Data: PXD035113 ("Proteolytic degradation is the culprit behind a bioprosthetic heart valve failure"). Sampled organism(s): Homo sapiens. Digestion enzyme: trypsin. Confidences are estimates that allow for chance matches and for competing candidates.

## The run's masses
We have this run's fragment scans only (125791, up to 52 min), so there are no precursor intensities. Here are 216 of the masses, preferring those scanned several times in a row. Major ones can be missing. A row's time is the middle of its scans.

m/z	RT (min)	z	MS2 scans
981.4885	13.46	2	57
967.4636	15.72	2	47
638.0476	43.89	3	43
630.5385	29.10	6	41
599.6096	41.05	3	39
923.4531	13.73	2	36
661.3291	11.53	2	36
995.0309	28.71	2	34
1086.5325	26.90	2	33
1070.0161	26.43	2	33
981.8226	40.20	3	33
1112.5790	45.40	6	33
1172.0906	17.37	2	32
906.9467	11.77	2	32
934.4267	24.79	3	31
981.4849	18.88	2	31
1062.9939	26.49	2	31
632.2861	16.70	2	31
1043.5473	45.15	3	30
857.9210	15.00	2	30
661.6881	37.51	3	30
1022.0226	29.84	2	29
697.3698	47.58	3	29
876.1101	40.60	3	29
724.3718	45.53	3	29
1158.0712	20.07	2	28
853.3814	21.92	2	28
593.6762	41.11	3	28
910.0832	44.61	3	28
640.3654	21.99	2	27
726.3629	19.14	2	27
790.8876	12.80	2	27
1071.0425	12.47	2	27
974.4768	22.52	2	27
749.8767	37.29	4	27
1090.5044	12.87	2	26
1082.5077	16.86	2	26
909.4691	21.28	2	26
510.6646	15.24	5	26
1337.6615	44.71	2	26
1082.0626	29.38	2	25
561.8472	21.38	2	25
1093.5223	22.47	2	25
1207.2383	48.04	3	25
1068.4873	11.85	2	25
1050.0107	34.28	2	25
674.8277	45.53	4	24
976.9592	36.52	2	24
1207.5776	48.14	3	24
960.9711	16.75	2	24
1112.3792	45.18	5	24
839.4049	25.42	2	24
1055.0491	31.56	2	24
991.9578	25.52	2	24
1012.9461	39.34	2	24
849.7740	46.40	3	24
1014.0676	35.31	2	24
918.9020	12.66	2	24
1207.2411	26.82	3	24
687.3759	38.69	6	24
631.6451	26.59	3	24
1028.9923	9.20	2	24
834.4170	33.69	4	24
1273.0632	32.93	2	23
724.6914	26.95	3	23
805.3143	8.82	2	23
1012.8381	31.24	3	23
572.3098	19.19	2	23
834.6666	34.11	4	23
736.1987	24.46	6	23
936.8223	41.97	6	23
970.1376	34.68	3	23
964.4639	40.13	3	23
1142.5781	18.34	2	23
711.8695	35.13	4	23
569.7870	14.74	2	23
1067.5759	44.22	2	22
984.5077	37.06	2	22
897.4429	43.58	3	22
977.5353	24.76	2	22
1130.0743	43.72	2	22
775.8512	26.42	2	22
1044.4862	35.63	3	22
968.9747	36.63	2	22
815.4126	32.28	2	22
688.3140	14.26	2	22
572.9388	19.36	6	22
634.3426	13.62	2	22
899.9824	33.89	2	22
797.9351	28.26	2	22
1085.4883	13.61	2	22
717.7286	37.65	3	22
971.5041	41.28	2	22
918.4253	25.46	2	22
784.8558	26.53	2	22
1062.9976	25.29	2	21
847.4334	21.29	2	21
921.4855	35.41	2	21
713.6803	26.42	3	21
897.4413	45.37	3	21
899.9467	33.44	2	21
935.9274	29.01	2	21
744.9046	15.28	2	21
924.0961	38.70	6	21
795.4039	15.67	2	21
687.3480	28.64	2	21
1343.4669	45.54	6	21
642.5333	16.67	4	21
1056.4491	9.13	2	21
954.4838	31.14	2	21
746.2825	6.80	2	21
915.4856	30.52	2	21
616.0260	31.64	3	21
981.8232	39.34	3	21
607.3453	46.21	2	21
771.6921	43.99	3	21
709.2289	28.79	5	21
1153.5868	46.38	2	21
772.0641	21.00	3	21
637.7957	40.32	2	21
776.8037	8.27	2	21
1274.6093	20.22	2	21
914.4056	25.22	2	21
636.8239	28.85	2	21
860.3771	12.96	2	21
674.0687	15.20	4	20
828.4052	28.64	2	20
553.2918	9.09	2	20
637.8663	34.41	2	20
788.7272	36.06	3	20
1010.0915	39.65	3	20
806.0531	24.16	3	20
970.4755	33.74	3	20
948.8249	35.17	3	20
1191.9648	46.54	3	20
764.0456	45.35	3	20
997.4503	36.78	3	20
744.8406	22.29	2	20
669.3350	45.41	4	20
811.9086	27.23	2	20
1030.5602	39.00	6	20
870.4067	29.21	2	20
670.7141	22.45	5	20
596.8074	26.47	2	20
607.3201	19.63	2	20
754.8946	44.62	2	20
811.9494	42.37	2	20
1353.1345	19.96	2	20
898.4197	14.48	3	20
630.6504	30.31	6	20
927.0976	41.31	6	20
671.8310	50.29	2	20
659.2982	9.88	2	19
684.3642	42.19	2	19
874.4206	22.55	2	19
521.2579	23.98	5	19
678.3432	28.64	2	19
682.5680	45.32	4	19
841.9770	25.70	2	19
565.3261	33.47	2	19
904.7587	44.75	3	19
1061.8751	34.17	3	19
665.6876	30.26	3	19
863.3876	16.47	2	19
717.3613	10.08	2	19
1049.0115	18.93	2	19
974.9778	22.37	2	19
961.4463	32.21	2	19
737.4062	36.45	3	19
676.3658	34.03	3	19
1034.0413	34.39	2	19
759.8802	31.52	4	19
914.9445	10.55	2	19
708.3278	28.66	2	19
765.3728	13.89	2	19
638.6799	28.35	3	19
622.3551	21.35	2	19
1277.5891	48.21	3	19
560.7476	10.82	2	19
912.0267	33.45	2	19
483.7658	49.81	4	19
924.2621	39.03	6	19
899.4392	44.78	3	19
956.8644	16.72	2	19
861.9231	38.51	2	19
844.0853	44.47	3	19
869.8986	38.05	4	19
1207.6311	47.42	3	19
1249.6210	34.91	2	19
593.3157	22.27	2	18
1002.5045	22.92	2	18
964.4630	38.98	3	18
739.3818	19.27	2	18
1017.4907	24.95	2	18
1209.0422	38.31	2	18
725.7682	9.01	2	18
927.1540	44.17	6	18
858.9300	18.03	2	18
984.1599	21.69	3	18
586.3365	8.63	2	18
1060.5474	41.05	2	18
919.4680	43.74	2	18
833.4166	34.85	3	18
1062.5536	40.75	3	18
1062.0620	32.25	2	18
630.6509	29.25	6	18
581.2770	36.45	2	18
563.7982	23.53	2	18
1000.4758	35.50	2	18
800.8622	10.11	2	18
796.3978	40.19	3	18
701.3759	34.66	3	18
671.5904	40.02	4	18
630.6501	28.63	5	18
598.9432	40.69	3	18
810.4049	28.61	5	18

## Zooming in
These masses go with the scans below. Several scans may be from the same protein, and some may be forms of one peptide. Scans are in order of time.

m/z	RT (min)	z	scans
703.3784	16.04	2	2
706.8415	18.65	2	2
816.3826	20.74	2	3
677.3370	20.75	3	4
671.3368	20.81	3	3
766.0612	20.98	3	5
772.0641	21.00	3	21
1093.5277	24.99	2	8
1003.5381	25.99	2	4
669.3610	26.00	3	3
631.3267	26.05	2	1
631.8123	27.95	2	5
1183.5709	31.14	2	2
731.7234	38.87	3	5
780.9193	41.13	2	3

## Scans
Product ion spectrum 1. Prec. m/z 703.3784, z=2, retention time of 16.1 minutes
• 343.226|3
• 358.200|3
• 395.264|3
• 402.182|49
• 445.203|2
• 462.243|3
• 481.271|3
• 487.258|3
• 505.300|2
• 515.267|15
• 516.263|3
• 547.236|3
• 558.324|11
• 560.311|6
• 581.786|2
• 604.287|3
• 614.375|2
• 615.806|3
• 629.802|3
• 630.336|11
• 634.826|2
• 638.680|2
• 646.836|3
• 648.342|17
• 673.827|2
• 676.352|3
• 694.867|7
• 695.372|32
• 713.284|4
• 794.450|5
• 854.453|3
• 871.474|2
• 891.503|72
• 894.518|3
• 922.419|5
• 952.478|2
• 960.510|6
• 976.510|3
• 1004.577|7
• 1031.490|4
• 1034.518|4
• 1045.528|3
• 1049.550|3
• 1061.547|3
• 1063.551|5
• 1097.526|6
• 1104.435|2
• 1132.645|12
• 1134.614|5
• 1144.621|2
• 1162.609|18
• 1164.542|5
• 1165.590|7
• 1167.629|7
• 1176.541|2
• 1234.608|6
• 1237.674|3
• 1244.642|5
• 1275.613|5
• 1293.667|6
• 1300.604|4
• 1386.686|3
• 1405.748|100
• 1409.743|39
Possible peptides:
  LC[Carbamidomethyl]QIPVHGASVPK 0.90
Protein: Latent-transforming growth factor beta-binding protein 1 (LTBP1, Q14766)
Matched peaks: 402.182 = b3 | 462.243 = internal PVHGA | 515.267 = b4 | 558.324 = y6 | 630.336 = b12++ | 646.836 = y12++ | 694.867 = precursor-NH3++ | 695.372 = y7 | 794.450 = y8 | 891.503 = y9 | 976.510 = b9 | 1004.577 = y10 | 1045.528 = b10-H2O | 1063.551 = b10 | 1132.645 = y11 | 1134.614 = a11 | 1162.609 = b11

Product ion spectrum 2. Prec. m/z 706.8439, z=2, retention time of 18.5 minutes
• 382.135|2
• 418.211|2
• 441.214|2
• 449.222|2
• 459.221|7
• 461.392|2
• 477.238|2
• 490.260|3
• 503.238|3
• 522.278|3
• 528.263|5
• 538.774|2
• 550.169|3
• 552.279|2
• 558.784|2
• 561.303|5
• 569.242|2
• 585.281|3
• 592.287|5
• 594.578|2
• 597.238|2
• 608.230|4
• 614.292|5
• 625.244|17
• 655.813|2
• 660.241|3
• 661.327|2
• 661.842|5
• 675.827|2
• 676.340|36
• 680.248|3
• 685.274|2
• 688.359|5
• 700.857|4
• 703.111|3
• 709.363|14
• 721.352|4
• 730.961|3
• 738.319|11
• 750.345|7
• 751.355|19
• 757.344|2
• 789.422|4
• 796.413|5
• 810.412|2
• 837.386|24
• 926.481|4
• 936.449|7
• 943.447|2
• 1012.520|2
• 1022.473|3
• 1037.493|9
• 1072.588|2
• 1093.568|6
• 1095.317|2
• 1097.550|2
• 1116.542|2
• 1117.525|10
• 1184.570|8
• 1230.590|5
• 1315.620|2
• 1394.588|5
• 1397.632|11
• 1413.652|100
Possible peptides:
  VEFTVSGTDC[Carbamidomethyl]VAK 0.99
Protein: Alpha-2-HS-glycoprotein (AHSG, P02765)
Matched peaks: 459.221 = b4-H2O | 477.238 = b4 | 592.287 = y5 | 750.345 = y7 | 837.386 = y8 | 936.449 = b9 | 1037.493 = y10 | 1184.570 = y11

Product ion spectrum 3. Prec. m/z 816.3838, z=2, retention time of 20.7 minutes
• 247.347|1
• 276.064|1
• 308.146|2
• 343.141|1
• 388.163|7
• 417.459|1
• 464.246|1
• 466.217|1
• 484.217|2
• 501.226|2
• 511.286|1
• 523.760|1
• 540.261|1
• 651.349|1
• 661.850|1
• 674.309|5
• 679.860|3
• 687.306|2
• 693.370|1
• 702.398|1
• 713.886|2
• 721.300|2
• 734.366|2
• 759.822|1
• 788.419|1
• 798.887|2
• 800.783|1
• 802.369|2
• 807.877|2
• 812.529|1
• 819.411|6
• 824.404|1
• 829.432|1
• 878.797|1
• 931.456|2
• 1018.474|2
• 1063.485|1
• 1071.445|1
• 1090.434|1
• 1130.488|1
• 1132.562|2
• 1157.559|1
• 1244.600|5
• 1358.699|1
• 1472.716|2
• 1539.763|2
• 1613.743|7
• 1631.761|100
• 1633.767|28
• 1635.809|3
Possible peptides: not identified

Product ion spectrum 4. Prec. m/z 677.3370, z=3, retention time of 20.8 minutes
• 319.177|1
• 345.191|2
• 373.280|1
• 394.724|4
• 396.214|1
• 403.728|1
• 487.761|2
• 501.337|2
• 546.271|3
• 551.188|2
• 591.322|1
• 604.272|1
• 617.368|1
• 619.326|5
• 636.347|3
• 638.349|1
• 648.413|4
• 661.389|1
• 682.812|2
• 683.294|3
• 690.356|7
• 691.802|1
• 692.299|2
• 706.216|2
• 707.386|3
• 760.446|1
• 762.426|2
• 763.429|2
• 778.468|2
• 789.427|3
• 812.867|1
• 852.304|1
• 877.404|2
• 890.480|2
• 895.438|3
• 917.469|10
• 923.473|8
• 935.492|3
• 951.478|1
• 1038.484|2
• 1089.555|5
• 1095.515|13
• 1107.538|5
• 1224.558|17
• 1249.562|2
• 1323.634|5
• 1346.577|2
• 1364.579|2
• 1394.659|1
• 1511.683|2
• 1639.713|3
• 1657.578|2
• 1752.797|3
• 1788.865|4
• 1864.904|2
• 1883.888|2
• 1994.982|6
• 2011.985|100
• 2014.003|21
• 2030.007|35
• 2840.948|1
Possible peptides:
  QLKEHAVEGDC[Carbamidomethyl]DFQLLK 0.99
Protein: Alpha-2-HS-glycoprotein (AHSG, P02765)
Matched peaks: 345.191 = b6-H2O++ | 373.280 = y3 | 394.724 = b7-H2O++ | 403.728 = b7++ | 487.761 = b9-H2O++ | 501.337 = y4 | 551.188 = internal C[Carbamidomethyl]DFQ | 604.272 = y10-NH3++ | 619.326 = b5-NH3 | 636.347 = b5 | 648.413 = y5 | 683.294 = b12-NH3++ | 690.356 = b6-NH3 | 691.802 = b12++ | 707.386 = b6 | 763.429 = y6 | 789.427 = b7-NH3 | 877.404 = b15-NH3++ | 917.469 = b8-H2O | 923.473 = y7 | 935.492 = b8 | 951.478 = y16++ | 1038.484 = y8 | 1095.515 = y9 | 1107.538 = b10 | 1224.558 = y10 | 1249.562 = b11-H2O | 1323.634 = y11 | 1364.579 = b12-H2O | 1394.659 = y12 | 1511.683 = b13-H2O | 1639.713 = b14-H2O | 1752.797 = b15-H2O | 1788.865 = y15 | 1883.888 = b16 | 2030.007 = precursor

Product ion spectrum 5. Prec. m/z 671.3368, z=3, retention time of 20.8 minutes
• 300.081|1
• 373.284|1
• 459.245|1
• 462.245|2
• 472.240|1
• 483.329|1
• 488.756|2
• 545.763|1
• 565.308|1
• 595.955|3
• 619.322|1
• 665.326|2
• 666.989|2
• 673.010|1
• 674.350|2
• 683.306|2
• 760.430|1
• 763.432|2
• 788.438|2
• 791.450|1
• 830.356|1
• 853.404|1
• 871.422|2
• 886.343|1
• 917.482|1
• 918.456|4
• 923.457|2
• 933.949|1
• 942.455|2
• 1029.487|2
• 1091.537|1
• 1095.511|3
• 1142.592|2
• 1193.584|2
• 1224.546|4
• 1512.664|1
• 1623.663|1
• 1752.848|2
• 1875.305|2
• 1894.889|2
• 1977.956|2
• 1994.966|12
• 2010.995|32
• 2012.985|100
Possible peptides:
  QLKE[Dehydrated]HAVEGDC[Carbamidomethyl]DFQLLK 0.25
Protein: Alpha-2-HS-glycoprotein (AHSG, P02765), if the peptide is right
Matched peaks: 373.284 = y3 | 459.245 = b8++ | 462.245 = y7++ | 483.329 = y4-H2O | 665.326 = precursor-H2O+++ | 763.432 = y6 | 788.438 = b7 | 917.482 = b8 | 923.457 = y7 | 933.949 = y16-NH3++ | 942.455 = y16++ | 1095.511 = y9 | 1224.546 = y10 | 1752.848 = y15-H2O

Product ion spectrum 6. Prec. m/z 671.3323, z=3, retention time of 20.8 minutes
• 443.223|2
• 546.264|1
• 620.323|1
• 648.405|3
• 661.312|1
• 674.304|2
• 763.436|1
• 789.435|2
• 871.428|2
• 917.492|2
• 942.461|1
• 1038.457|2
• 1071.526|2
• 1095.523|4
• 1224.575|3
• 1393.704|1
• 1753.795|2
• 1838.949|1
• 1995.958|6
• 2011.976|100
Possible peptides:
  QLKE[Dehydrated]HAVEGDC[Carbamidomethyl]DFQLLK 0.20
  QLKEHAVE[Dehydrated]GDC[Carbamidomethyl]DFQLLK 0.15
These differ only in where the modification sits.
Protein: Alpha-2-HS-glycoprotein (AHSG, P02765), if the peptide is right
Matched peaks, taking the likeliest candidate: 648.405 = y5 | 763.436 = y6 | 917.492 = b8 | 942.461 = y16++ | 1071.526 = b10-H2O | 1095.523 = y9 | 1224.575 = y10 | 1753.795 = y15-NH3

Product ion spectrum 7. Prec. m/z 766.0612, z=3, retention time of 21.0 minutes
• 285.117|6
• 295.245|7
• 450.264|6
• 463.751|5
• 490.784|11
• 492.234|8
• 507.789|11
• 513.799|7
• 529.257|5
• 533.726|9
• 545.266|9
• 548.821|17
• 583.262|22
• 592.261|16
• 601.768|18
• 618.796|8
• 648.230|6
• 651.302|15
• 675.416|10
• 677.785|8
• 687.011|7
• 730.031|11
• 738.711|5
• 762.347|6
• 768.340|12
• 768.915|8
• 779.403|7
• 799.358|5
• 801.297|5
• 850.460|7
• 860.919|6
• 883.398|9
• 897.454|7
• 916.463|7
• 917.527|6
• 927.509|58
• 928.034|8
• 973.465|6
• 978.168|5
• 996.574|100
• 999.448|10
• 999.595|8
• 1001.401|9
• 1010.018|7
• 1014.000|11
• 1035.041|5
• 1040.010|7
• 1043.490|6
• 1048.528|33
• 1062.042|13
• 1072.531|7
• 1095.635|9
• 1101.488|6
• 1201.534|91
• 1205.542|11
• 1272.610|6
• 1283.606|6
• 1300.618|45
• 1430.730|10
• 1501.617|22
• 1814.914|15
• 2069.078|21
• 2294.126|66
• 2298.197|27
Possible peptides: unidentified

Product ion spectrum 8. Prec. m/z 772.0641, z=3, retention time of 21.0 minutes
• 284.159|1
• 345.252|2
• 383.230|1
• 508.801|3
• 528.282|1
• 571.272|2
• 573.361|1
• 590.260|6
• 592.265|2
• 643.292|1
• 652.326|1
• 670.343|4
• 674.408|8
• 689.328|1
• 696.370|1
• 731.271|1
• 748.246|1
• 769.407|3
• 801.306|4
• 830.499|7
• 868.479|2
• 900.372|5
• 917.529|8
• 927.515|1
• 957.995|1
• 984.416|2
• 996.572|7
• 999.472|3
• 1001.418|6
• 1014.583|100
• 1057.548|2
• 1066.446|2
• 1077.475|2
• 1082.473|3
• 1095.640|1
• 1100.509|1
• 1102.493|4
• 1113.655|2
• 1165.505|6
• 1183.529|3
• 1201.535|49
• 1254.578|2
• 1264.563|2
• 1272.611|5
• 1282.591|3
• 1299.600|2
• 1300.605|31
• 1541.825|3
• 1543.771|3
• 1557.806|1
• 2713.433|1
Possible peptides:
  VTTVASHTSDSDVPSGVTEVVVK 0.90
Protein: Clusterin (CLU, P10909)
Matched peaks: 284.159 = b3-H2O | 345.252 = y3 | 383.230 = b4-H2O | 571.272 = internal PSGVTE | 573.361 = y5 | 592.265 = b12-H2O++ | 674.408 = y6 | 696.370 = b7 | 830.499 = y8 | 917.529 = y9 | 996.572 = y10-H2O | 999.472 = b10 | 1014.583 = y10 | 1057.548 = y21++ | 1095.640 = y11-H2O | 1113.655 = y11 | 1183.529 = b12-H2O | 1201.535 = b12 | 1272.611 = a13 | 1282.591 = b13-H2O | 1300.605 = b13

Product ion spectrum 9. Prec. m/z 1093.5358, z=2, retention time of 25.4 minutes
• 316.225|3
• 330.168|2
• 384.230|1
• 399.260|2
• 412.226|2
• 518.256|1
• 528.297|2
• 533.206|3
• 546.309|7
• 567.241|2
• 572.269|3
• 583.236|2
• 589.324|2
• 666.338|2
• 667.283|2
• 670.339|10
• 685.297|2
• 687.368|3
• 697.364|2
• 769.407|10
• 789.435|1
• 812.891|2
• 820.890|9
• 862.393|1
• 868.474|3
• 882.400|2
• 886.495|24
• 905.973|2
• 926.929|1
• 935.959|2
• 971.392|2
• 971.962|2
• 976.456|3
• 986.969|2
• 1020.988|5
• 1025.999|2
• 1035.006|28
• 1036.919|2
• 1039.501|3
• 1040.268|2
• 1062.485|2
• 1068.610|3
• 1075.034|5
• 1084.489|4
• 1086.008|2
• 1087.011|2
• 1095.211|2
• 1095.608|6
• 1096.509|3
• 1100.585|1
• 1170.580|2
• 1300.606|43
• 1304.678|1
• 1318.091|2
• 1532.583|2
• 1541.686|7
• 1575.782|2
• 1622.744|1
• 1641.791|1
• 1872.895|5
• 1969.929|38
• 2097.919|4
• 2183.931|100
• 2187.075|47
Possible peptides:
  VTTVASHTSDSDVPSGVTEVVV 0.90
Protein: Clusterin (CLU, P10909)
Matched peaks: 316.225 = y3 | 330.168 = internal VTE | 528.297 = y5-H2O | 546.309 = y5 | 789.435 = y8 | 820.890 = b17++ | 868.474 = y9-H2O | 886.495 = y9 | 926.929 = b19-H2O++ | 976.456 = b20-H2O++ | 1025.999 = b21-H2O++ | 1035.006 = b21++ | 1100.585 = y11 | 1300.606 = b13 | 1541.686 = b16 | 1622.744 = b17-H2O | 1969.929 = b20

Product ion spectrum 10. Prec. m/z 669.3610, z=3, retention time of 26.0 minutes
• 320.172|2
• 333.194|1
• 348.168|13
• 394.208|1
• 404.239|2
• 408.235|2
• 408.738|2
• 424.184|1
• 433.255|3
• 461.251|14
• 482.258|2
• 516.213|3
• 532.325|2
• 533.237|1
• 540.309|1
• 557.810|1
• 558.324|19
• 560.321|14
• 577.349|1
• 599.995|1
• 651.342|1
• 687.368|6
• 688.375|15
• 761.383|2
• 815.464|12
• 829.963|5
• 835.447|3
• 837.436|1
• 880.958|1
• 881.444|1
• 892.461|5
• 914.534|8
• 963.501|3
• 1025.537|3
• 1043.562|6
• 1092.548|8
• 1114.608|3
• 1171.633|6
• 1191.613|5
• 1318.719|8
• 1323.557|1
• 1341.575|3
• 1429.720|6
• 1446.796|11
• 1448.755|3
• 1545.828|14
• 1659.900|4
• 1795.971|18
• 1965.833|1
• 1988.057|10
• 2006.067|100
Possible peptides:
  KLM[Oxidation]WLFGCPLLLDDVAR 0.30
  KLMW[Oxidation]LFGCPLLLDDVAR 0.05
These differ only in where the modification sits.
Protein: Phosphoribosylformylglycinamidine synthase (PFAS, O15067), if the peptide is right
Matched peaks, taking the likeliest candidate: 557.810 = y10++ | 651.342 = b11-NH3++ | 688.375 = b5 | 835.447 = b6 | 880.958 = b15++ | 892.461 = b7 | 914.534 = y8 | 1092.548 = b9 | 1114.608 = y10 | 1171.633 = y11 | 1318.719 = b11 | 2006.067 = precursor

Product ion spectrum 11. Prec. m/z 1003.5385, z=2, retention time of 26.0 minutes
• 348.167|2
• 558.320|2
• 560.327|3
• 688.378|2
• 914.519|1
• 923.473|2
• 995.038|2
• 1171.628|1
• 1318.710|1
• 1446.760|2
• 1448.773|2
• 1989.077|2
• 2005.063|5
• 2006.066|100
Possible peptides:
  KLM[Oxidation]WLFGCPLLLDDVAR 0.60
  KLMW[Oxidation]LFGCPLLLDDVAR 0.10
These differ only in where the modification sits.
Protein: Phosphoribosylformylglycinamidine synthase (PFAS, O15067), if the peptide is right
Matched peaks, taking the likeliest candidate: 688.378 = b5 | 914.519 = y8 | 995.038 = precursor-NH3++ | 1171.628 = y11 | 1318.710 = b11 | 2006.066 = precursor

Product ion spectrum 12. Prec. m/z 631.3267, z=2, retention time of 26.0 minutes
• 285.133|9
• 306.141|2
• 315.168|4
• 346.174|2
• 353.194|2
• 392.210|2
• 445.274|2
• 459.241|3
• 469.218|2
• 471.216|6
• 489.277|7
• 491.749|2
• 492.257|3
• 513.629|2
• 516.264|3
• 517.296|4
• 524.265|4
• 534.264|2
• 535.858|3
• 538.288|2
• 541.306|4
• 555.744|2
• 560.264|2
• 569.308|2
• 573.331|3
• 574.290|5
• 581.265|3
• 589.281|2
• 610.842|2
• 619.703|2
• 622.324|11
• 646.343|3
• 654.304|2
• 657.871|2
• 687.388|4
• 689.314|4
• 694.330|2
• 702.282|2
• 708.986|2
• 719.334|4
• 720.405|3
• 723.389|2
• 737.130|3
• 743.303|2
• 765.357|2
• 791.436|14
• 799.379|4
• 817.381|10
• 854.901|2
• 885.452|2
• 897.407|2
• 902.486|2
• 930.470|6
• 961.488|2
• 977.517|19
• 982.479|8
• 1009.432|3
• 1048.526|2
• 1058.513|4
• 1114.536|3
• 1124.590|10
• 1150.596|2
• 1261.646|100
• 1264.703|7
Possible peptides:
  HFWAFQLQGK 0.99
Protein: 5-phosphohydroxy-L-lysine phospho-lyase (PHYKPL, Q8IUZ5)
Matched peaks: 285.133 = b2 | 315.168 = y3-NH3 | 445.274 = y4 | 471.216 = b3 | 573.331 = y5 | 622.324 = precursor-H2O++ | 689.314 = b5 | 720.405 = y6 | 791.436 = y7 | 799.379 = b6-H2O | 817.381 = b6 | 930.470 = b7 | 977.517 = y8 | 1058.513 = b8 | 1124.590 = y9 | 1261.646 = precursor

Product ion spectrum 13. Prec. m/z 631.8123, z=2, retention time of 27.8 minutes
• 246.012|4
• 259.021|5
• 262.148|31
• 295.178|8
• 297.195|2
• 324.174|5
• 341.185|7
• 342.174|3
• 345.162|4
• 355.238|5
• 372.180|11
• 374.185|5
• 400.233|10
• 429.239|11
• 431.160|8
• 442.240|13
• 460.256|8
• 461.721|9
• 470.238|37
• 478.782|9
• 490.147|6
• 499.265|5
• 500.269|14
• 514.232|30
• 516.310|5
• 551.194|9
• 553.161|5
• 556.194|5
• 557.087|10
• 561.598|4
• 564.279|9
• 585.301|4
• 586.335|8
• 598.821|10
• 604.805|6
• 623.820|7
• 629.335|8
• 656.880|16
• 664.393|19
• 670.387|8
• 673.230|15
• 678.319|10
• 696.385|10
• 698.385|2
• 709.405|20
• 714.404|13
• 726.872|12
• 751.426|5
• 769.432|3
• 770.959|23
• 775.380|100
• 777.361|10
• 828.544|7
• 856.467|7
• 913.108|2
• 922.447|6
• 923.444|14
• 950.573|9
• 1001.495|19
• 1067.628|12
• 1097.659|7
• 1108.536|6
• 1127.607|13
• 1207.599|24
Possible peptides: none found

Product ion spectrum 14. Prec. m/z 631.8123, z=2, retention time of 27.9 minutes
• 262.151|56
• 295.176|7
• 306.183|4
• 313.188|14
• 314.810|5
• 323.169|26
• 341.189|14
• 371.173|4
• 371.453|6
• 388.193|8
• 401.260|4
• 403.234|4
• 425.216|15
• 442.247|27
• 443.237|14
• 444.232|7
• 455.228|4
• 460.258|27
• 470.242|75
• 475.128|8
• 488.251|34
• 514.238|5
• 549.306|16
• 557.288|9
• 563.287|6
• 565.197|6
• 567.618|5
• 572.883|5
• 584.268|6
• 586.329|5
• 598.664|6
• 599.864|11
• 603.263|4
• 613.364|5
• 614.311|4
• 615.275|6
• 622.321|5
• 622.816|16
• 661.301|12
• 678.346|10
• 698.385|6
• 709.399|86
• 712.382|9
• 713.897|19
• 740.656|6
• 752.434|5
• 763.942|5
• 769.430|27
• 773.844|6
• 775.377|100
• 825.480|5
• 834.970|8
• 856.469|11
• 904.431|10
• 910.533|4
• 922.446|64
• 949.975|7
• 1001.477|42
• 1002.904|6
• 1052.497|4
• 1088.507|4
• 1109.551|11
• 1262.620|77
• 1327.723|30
Possible peptides:
  GLP[Oxidation]GFP[Oxidation]GFPGER 0.15
  GLP[Oxidation]GFPGFP[Oxidation]GER 0.15
These differ only in where the modification sits.
Protein: Collagen alpha-4(IV) chain (COL4A4, P53420), if the peptide is right
Matched peaks, taking the likeliest candidate: 323.169 = b4-H2O | 388.193 = y7++ | 460.258 = a5 | 470.242 = b5-H2O | 488.251 = b5 | 622.816 = precursor-H2O++ | 775.377 = y7 | 904.431 = y8-H2O | 922.446 = y8 | 1088.507 = b11 | 1262.620 = precursor

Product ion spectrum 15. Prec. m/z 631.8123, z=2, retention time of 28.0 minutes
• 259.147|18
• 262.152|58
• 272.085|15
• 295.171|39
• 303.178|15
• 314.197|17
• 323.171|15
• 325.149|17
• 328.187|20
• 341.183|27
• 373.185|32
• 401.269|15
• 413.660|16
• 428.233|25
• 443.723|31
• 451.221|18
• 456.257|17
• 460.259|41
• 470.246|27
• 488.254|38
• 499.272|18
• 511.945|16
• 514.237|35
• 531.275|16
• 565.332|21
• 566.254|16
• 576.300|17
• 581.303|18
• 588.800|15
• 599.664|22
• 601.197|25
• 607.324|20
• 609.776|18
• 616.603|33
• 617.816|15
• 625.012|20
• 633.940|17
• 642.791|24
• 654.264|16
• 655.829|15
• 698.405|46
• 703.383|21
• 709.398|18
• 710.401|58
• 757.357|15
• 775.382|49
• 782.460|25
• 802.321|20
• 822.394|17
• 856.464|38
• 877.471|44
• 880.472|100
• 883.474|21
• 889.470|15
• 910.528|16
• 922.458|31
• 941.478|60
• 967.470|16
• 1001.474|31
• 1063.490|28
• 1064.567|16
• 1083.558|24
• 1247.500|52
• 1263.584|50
Possible peptides: none found

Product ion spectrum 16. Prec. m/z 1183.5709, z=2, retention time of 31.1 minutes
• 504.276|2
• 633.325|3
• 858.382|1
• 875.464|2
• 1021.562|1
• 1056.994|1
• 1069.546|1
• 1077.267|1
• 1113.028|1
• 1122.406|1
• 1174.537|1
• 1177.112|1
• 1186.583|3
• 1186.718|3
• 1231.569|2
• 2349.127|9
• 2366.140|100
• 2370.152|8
Possible peptides:
  AALAAFNAQNN[Deamidated]GSNFQLEEISR 0.35
  AALAAFN[Deamidated]AQNNGSNFQLEEISR 0.10
  AALAAFNAQN[Deamidated]NGSNFQLEEISR 0.10
These differ only in where the modification sits.
Protein: Alpha-2-HS-glycoprotein (AHSG, P02765), if the peptide is right
Matched peaks, taking the likeliest candidate: 504.276 = y4 | 633.325 = y5 | 1231.569 = b13 | 2366.140 = precursor

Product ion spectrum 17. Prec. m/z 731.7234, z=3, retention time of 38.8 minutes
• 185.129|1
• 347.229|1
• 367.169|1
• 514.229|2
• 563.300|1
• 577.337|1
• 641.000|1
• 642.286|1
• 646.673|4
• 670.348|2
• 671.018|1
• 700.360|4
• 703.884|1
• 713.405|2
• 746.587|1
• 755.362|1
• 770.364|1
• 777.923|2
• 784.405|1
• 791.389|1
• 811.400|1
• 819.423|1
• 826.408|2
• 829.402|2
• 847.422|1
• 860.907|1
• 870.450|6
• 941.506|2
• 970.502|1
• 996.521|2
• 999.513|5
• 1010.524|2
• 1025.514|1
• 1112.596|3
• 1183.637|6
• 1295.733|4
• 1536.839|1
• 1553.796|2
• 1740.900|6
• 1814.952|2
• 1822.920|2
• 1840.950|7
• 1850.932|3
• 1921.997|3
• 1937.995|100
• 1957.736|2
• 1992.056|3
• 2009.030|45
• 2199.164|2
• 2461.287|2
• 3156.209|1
Possible peptides:
  ALAPTWEQLALGLEHSETVK 0.99
Protein: Thioredoxin domain-containing protein 5 (TXNDC5, Q8NBS9)
Matched peaks: 185.129 = b2 | 347.229 = y3 | 514.229 = internal PTWE | 563.300 = y5 | 642.286 = internal PTWEQ | 646.673 = y17+++ | 670.348 = y18+++ | 700.360 = y6 | 703.884 = y13-H2O++ | 811.400 = y7-H2O | 829.402 = y7 | 870.450 = y15++ | 996.521 = y18-NH3++ | 999.513 = y9 | 1010.524 = b9 | 1112.596 = y10 | 1183.637 = y11 | 1553.796 = y14 | 1822.920 = y16-H2O | 1840.950 = y16 | 1937.995 = y17 | 2009.030 = y18

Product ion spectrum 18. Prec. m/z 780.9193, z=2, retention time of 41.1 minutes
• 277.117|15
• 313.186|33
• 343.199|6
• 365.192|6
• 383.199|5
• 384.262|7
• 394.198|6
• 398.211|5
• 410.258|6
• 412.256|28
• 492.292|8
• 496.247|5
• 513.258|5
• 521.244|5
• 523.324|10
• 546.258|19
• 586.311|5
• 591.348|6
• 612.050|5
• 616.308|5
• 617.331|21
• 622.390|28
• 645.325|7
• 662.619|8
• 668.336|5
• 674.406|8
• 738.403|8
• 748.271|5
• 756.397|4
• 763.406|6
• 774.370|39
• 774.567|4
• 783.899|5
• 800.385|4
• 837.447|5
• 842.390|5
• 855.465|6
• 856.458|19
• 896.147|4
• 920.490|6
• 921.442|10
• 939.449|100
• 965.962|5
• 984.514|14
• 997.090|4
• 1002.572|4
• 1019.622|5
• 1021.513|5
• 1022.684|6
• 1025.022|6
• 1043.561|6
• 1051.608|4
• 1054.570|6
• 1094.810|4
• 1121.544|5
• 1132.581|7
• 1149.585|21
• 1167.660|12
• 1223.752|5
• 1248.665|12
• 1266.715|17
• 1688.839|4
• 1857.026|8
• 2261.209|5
Possible peptides:
  AQLVPLPPSTYVEF 0.90
Protein: Alpha-2-HS-glycoprotein (AHSG, P02765)
Matched peaks: 277.117 = y2-H2O | 313.186 = b3 | 384.262 = a4 | 394.198 = y3 | 412.256 = b4 | 546.258 = internal PPSTY | 622.390 = b6 | 645.325 = internal PPSTYV | 842.390 = y7 | 921.442 = y8-H2O | 939.449 = y8 | 1149.585 = y10 | 1167.660 = b11 | 1248.665 = y11 | 1266.715 = b12

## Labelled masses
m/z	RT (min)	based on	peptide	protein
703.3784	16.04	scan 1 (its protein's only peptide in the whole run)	LC[Carbamidomethyl]QIPVHGASVPK	LTBP1 (rests on one peptide)
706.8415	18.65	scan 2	VEFTVSGTDC[Carbamidomethyl]VAK	AHSG
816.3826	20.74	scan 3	unassigned	-
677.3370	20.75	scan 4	QLKEHAVEGDC[Carbamidomethyl]DFQLLK	AHSG
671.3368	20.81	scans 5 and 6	QLKE[Dehydrated]HAVEGDC[Carbamidomethyl]DFQLLK (only a guess)	AHSG, if the peptide is right
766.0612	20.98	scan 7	unassigned	-
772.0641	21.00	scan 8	VTTVASHTSDSDVPSGVTEVVVK	CLU
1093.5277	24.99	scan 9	VTTVASHTSDSDVPSGVTEVVV	CLU
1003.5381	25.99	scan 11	KLM[Oxidation]WLFGCPLLLDDVAR (uncertain)	PFAS, if the peptide is right
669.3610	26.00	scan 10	KLM[Oxidation]WLFGCPLLLDDVAR (only a guess)	PFAS, if the peptide is right
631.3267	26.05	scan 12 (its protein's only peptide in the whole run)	HFWAFQLQGK	PHYKPL (rests on one peptide)
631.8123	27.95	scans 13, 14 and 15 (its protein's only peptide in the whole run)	GLP[Oxidation]GFP[Oxidation]GFPGER (only a guess)	COL4A4, if the peptide is right (rests on one peptide)
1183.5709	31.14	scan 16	AALAAFNAQNN[Deamidated]GSNFQLEEISR (only a guess)	AHSG, if the peptide is right
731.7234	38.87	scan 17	ALAPTWEQLALGLEHSETVK	TXNDC5
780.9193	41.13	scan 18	AQLVPLPPSTYVEF	AHSG

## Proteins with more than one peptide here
- Scans 2, 4 and 18: 3 peptides of Alpha-2-HS-glycoprotein (AHSG, P02765). These scans cover residues 104-120 and 188-211 of its 367 residues. Scans 5, 6 and 16 may belong here too.
- Scans 8 and 9: 2 peptides of Clusterin (CLU, P10909). These scans cover residues 386-408 of its 449 residues.